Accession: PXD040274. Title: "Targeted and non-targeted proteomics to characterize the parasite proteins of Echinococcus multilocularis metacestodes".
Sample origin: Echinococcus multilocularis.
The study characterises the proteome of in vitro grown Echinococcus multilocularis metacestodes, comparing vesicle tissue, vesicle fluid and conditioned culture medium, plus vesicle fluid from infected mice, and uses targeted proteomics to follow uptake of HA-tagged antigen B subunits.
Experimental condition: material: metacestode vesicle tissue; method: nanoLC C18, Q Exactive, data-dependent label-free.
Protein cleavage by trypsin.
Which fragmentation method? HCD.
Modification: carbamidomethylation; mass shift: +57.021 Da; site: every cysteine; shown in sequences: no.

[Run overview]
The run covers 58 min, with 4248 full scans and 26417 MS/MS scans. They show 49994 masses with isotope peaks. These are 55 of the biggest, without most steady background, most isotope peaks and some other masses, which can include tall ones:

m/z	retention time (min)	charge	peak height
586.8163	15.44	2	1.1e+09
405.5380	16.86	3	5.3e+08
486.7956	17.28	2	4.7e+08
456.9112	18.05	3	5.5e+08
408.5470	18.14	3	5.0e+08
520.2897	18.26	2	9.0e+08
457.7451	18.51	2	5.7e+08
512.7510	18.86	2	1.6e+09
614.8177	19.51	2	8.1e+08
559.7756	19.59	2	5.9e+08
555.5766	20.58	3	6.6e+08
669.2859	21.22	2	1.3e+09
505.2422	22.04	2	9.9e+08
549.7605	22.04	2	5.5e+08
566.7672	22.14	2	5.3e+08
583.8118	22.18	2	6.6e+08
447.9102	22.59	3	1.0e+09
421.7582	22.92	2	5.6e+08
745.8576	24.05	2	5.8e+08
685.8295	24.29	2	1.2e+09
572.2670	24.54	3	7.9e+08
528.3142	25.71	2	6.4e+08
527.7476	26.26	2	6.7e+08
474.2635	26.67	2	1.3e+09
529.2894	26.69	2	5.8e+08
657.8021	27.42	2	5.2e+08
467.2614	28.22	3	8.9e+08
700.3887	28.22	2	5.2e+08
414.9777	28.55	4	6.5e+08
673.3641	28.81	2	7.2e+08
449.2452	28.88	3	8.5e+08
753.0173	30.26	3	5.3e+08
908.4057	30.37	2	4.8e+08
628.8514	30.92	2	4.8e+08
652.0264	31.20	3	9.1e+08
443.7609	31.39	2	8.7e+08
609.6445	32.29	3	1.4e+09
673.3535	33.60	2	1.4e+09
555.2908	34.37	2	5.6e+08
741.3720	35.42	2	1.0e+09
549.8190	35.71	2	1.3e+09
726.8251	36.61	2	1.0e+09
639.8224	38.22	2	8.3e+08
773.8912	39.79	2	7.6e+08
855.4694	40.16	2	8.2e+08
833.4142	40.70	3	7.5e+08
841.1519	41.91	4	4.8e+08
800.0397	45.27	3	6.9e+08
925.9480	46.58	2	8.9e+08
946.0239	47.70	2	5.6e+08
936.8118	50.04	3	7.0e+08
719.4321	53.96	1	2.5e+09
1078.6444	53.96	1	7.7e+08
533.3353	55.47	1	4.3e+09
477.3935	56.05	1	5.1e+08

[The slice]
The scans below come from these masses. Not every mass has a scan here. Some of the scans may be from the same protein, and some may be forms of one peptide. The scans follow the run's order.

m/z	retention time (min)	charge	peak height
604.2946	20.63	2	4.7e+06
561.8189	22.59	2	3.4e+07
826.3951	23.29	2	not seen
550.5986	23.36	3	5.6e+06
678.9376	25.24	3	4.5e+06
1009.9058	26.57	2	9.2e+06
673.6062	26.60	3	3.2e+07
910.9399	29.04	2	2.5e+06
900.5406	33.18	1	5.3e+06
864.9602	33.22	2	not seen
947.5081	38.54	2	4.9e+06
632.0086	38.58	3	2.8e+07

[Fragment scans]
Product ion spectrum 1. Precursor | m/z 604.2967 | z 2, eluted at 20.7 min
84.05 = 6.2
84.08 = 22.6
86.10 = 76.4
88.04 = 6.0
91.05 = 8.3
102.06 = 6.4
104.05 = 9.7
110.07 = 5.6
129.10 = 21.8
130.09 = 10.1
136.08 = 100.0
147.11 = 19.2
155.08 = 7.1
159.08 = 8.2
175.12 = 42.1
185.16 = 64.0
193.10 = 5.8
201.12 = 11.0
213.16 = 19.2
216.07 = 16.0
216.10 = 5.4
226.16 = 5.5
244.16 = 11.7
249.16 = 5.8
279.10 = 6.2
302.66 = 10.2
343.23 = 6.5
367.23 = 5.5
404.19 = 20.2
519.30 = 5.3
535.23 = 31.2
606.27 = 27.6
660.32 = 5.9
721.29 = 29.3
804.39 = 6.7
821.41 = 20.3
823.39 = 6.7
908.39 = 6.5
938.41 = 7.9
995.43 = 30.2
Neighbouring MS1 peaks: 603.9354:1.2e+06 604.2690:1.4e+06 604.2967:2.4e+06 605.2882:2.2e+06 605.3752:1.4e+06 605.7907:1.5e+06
Sequences that fit: {"IVSGGCDCLVK": "fairly confident"}
Labelled peaks: imm(K-NH3) 84.08 | imm(L/I) 86.10 | imm(D) 88.04 | y1-H2O 129.10 | y1-NH3 130.09 | y1 147.11 | a2 185.16 | b2 213.16 | y4 519.30 | y8 908.39 | y9 995.43

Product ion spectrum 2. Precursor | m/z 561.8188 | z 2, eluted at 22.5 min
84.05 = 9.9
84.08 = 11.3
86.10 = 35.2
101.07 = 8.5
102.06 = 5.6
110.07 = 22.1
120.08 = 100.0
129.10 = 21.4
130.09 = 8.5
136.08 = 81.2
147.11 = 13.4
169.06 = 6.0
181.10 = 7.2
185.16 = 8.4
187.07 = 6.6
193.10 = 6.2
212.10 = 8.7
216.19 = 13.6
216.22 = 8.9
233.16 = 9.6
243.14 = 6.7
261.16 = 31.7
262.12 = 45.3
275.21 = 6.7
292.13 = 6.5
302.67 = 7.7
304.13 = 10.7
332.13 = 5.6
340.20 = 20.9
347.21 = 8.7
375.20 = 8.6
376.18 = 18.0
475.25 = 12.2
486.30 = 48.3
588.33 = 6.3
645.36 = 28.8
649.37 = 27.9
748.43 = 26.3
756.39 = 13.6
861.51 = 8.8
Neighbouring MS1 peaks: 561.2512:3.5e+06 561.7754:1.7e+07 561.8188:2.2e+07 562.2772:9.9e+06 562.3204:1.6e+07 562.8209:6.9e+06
Sequences that fit: {"GGFIVYPNKK": "confident"}
Labelled peaks: imm(K-NH3) 84.08 | imm(L/I) 86.10 | imm(F) 120.08 | y1-H2O 129.10 | y1-NH3 130.09 | imm(Y) 136.08 | y1 147.11 | PN internal 212.10 | NK internal 243.14 | b3 262.12 | y2 275.21 | PNK internal 340.20 | a4 347.21 | b4 375.20 | y4 486.30 | y5 649.37 | y6 748.43
Likely co-fragmented peptide: EGYQGLVDGGK [z=2] - b2 187.07 | y3 261.16 | y4 376.18 | y5 475.25 | y6 588.33 | y7 645.36

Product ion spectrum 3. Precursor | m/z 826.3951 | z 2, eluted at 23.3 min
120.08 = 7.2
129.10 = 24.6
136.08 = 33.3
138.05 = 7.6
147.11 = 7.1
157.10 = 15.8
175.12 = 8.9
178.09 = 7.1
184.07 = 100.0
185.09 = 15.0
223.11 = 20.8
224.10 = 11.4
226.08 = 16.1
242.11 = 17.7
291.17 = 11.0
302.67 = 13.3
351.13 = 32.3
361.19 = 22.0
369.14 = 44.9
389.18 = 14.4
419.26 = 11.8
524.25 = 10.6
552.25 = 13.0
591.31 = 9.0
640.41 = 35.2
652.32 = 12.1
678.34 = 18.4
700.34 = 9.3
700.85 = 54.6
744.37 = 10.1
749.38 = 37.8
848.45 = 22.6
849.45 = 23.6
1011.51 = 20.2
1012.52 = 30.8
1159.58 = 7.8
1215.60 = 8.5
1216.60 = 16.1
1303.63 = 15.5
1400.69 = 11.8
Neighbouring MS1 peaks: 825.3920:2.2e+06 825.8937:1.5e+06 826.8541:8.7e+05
Sequences that fit: {"YSPSGFYVASGDKSGK as its M+2 isotope": "confident"}
Labelled peaks: imm(F) 120.08 | y1-H2O 129.10 | imm(Y) 136.08 | y1 147.11 | a2 223.11 | PSG-H2O internal 224.10 | PSG internal 242.11 | y3 291.17 | PSGF internal 389.18 | y4 419.26 | PSGFY internal 552.25 | y6 591.31 | y7 678.34 | y14++ 700.34 | y14++ isotope 700.85 | y8 749.38 | y9 848.45 | y9 isotope 849.45 | y10 1011.51 | y10 isotope 1012.52 | y12 1215.60 | y12 isotope 1216.60

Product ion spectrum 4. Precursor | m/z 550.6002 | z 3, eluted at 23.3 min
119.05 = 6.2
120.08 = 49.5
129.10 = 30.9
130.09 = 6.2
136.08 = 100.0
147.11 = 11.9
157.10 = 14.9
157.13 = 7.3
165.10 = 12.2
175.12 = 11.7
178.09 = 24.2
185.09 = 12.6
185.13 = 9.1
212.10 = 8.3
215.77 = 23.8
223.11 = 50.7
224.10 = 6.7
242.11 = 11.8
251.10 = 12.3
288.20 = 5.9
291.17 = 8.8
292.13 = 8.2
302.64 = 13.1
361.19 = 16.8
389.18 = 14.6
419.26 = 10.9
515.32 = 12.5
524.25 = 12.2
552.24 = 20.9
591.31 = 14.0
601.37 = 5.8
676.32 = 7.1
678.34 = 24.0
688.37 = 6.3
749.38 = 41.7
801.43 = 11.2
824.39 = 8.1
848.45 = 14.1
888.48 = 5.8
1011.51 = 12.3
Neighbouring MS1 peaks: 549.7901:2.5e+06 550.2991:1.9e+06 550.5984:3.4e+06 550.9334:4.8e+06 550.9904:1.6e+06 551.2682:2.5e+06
Sequences that fit: {"YSPSGFYVASGDKSGK": "confident"}
Labelled peaks: imm(F) 120.08 | y1-H2O 129.10 | y1-NH3 130.09 | imm(Y) 136.08 | y1 147.11 | SP-CO internal 157.10 | SP internal 185.09 | a2 223.11 | PSG-H2O internal 224.10 | PSG internal 242.11 | b2 251.10 | y3 291.17 | SGF internal 292.13 | PSGF internal 389.18 | y4 419.26 | PSGFY internal 552.24 | y6 591.31 | y7 678.34 | y8 749.38 | y9 848.45 | y10 1011.51

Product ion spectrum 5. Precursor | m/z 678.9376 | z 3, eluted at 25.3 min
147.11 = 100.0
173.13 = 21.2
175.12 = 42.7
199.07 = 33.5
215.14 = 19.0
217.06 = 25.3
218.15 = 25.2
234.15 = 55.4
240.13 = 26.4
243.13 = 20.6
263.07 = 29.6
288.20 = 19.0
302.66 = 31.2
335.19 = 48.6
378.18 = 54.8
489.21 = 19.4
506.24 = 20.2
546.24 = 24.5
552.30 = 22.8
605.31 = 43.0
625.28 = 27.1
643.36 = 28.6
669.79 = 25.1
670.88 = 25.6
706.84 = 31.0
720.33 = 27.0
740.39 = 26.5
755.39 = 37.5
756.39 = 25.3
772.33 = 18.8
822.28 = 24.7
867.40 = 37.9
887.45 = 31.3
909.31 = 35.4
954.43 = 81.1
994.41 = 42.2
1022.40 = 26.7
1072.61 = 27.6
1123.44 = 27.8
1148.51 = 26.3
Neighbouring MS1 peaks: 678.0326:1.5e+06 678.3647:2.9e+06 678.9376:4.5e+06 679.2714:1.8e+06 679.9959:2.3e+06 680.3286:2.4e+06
Sequences that fit: {"M[+15.9949]DNDMYTGHSFDVQCAK": "confident"}
Labelled peaks: y1 147.11 | b2-CH4SO 199.07 | y2 218.15 | b2 263.07 | y3 378.18 | y4-NH3 489.21 | y4 506.24 | y9++ 546.24 | y5 605.31 | y11++ 625.28 | y6 720.33 | y13++ 772.33 | y7 867.40 | b15++ 909.31 | y8 954.43 | y10 1148.51

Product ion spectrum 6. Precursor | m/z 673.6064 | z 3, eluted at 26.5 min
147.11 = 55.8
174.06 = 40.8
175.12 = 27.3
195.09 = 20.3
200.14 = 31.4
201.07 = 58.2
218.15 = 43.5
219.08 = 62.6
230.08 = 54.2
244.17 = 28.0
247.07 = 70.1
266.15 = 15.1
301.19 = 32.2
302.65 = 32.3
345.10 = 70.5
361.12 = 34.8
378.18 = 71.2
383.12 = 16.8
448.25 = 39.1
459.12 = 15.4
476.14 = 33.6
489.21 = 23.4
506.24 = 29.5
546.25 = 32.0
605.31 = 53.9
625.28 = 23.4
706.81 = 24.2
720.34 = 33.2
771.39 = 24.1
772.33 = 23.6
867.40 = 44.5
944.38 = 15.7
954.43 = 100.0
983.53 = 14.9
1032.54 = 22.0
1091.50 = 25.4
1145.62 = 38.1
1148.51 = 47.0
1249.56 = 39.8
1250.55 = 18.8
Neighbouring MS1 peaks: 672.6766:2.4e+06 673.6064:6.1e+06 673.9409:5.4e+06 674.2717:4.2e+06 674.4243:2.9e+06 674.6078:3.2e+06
Against scan 5, this peptide measures about 15.99 Da lighter. Recurring here: scan 5's y5, y6, y7, y8, y9++, y10, y11++ and y13++. Shifted by that mass: scan 5's b2 to 247.07.
Sequences that fit: {"MDNDMYTGHSFDVQCAK": "confident"}
Labelled peaks: y1 147.11 | GH internal 195.09 | y2-H2O 200.14 | y2 218.15 | a2 219.08 | DN internal 230.08 | b2 247.07 | DND internal 345.10 | b3 361.12 | y3 378.18 | b4-NH3 459.12 | b4 476.14 | y4-NH3 489.21 | y4 506.24 | y9++ 546.25 | y5 605.31 | y11++ 625.28 | y12++ 706.81 | y6 720.34 | y13++ 772.33 | y7 867.40 | y16++ 944.38 | y8 954.43 | y9 1091.50 | y10 1148.51 | y11 1249.56

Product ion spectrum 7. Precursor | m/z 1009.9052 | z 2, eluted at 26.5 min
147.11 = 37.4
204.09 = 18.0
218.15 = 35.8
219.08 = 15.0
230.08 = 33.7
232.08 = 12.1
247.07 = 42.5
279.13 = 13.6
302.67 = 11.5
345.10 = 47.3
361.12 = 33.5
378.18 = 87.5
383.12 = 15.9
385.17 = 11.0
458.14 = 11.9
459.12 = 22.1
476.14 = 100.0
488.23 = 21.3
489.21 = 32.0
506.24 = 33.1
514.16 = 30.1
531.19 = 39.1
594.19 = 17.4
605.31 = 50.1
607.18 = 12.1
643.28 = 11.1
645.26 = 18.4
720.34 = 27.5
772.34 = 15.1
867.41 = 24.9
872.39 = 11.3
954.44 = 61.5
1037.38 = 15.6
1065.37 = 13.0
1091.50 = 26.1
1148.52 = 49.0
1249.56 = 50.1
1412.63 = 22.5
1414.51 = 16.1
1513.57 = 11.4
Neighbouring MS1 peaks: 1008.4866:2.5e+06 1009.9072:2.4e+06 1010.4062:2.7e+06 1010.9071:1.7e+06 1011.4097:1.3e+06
The same neutral mass as scan 6, in a different charge state and at about the same time. The peaks in common include scan 6's y5, y6, y7, y8, y9, y10, y11 and y13++.
Sequences that fit: {"MDNDMYTGHSFDVQCAK": "confident"}
Labelled peaks: y1 147.11 | y2 218.15 | a2 219.08 | DN internal 230.08 | CA internal 232.08 | b2 247.07 | DND internal 345.10 | b3 361.12 | y3 378.18 | b4-H2O 458.14 | b4-NH3 459.12 | b4 476.14 | y4-H2O 488.23 | y4-NH3 489.21 | y4 506.24 | y5 605.31 | b5 607.18 | y6 720.34 | y13++ 772.34 | y7 867.41 | y8 954.44 | a9 1037.38 | b9 1065.37 | y9 1091.50 | y10 1148.52 | y11 1249.56 | y12 1412.63 | b12 1414.51 | b13 1513.57

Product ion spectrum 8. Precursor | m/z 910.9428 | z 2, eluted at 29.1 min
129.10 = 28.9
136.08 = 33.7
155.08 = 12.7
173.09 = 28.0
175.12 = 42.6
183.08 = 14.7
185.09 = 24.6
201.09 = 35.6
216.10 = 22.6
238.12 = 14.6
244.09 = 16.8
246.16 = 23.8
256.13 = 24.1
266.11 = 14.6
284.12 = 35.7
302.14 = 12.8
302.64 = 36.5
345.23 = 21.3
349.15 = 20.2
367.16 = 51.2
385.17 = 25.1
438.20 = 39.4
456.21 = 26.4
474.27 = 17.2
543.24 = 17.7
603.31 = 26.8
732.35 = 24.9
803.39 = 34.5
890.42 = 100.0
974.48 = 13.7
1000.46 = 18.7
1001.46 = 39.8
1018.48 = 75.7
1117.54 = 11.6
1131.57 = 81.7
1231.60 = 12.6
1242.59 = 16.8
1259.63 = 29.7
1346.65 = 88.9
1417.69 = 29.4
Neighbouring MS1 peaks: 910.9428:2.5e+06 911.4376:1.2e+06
Sequences that fit: {"EATTASQLQSAEEEVAR as its M+1 isotope": "confident"}
Labelled peaks: a2 173.09 | y1 175.12 | b2-H2O 183.08 | b2 201.09 | SQ internal 216.10 | y2 246.16 | b3-H2O 284.12 | b3 302.14 | y3 345.23 | b4-H2O 385.17 | b5-H2O 456.21 | y4 474.27 | b6-H2O 543.24 | y5 603.31 | y7 803.39 | y8 890.42 | b10-NH3 1000.46 | y9-NH3 1001.46 | y9 1018.48 | y10 1131.57 | y11-NH3 1242.59 | y11 1259.63 | y12 1346.65 | y13 1417.69

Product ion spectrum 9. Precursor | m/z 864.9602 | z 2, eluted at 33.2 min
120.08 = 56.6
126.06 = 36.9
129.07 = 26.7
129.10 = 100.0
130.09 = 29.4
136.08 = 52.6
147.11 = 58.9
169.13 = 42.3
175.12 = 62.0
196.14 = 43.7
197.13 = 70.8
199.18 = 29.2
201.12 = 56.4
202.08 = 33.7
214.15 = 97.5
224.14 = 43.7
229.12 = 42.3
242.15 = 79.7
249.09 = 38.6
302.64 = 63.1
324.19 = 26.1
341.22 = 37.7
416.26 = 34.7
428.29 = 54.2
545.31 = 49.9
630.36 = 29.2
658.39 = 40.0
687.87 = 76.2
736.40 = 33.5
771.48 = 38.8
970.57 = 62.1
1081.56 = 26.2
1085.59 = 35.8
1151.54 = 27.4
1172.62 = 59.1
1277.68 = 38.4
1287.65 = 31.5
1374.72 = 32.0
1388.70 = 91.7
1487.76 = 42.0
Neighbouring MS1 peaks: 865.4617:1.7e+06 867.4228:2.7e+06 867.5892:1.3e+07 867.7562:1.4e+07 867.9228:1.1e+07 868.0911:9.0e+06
Sequences that fit: {"QLVTDSDAQIIELQR": "confident"}
Labelled peaks: y1 175.12 | VT internal 201.12 | a2 214.15 | b2-H2O 224.14 | b2 242.15 | b3-NH3 324.19 | b3 341.22 | y3 416.26 | y4 545.31 | y5 658.39 | y6 771.48 | y8 970.57 | y9 1085.59 | y10 1172.62 | y11 1287.65 | y12 1388.70 | y13 1487.76

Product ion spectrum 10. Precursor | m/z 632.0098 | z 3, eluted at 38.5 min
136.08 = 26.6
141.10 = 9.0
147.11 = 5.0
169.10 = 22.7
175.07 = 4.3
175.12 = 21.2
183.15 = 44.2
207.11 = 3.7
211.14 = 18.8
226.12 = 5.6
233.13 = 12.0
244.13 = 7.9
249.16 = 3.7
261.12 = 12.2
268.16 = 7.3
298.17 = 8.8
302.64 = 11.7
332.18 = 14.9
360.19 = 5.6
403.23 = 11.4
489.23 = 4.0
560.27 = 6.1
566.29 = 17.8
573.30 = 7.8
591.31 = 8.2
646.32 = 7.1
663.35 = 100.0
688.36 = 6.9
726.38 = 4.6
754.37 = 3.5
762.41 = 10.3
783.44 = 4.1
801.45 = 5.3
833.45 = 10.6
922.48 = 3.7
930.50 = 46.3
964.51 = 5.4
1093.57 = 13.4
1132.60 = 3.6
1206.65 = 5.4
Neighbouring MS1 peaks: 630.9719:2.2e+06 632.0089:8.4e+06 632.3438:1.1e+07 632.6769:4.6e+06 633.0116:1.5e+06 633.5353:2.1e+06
Sequences that fit: {"PLSFDKLYPAVPYVER": "confident"}
Labelled peaks: imm(Y) 136.08 | PA-CO internal 141.10 | PA internal 169.10 | y1 175.12 | a2 183.15 | b2 211.14 | YP-CO internal 233.13 | DK internal 244.13 | YP internal 261.12 | PAV internal 268.16 | b3 298.17 | y5++ 332.18 | VPY internal 360.19 | y3 403.23 | PYVE internal 489.23 | b5 560.27 | y4 566.29 | y5-NH3 646.32 | y5 663.35 | b6 688.36 | y6 762.41 | b7-H2O 783.44 | b7 801.45 | y7 833.45 | y8 930.50 | b8 964.51 | y9 1093.57 | b10 1132.60 | y10 1206.65

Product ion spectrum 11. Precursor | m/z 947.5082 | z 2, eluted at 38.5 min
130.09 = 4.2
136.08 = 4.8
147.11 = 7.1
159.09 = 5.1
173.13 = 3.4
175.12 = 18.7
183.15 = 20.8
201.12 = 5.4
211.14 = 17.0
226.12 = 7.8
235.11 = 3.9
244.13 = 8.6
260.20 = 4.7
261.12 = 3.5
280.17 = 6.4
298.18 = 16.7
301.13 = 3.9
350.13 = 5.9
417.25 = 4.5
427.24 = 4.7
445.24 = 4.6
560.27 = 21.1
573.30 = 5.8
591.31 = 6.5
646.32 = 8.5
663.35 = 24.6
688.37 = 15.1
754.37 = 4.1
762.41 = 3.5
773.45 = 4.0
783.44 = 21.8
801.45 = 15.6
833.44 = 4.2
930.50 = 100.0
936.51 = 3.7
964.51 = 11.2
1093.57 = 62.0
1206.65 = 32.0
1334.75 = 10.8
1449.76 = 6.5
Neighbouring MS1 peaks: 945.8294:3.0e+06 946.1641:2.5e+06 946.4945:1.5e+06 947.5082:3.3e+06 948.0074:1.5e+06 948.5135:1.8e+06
The same neutral mass as scan 10, at another charge and at about the same time. Recurring here: that scan's b7, b8, y1, y5, y6, y8, y9 and y10.
Sequences that fit: {"PLSFDKLYPAVPYVER": "confident"}
Labelled peaks: imm(Y) 136.08 | LS-CO internal 173.13 | y1 175.12 | a2 183.15 | LS internal 201.12 | b2 211.14 | SF internal 235.11 | DK internal 244.13 | YP internal 261.12 | b3-H2O 280.17 | b3 298.18 | SFD internal 350.13 | a4 417.25 | b4-H2O 427.24 | b4 445.24 | b5 560.27 | y5-NH3 646.32 | y5 663.35 | b6 688.37 | y6 762.41 | a7 773.45 | b7-H2O 783.44 | b7 801.45 | y8 930.50 | b8 964.51 | y9 1093.57 | y10 1206.65 | y11 1334.75 | y12 1449.76

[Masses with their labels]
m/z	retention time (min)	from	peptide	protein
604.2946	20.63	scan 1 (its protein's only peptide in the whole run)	IVSGGCDCLVK	Protein SEC13 homolog (A0A087VZN6) (rests on one peptide)
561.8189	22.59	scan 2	GGFIVYPNKK	Actin interacting protein 1 (A0A068YBR6)
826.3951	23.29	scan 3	YSPSGFYVASGDKSGK as its M+2 isotope	Actin interacting protein 1 (A0A068YBR6)
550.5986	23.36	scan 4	YSPSGFYVASGDKSGK	Actin interacting protein 1 (A0A068YBR6)
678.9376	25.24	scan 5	M[+15.9949]DNDMYTGHSFDVQCAK	Actin interacting protein 1 (A0A068YBR6)
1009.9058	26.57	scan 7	MDNDMYTGHSFDVQCAK	Actin interacting protein 1 (A0A068YBR6)
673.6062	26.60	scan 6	MDNDMYTGHSFDVQCAK	Actin interacting protein 1 (A0A068YBR6)
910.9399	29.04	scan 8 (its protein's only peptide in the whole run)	EATTASQLQSAEEEVAR as its M+1 isotope	Golgin subfamily A (A0A068XXH3) (rests on one peptide)
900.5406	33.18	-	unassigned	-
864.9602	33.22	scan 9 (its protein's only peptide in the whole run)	QLVTDSDAQIIELQR	Golgin subfamily A (A0A068XXH3) (rests on one peptide)
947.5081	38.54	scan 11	PLSFDKLYPAVPYVER	Actin interacting protein 1 (A0A068YBR6)
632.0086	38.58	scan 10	PLSFDKLYPAVPYVER	Actin interacting protein 1 (A0A068YBR6)

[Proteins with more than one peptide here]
- Scans 2, 3, 4, 5, 6, 7, 10 and 11: 4 peptides of Actin interacting protein 1 (EmuJ_000994400, A0A068YBR6). These scans cover residues 2-17, 29-38 and 49-81 of its 617 residues.
- Scans 8 and 9: 2 peptides of Golgin subfamily A (EmuJ_000412250, A0A068XXH3). These scans cover residues 355-369 and 382-398 of its 591 residues.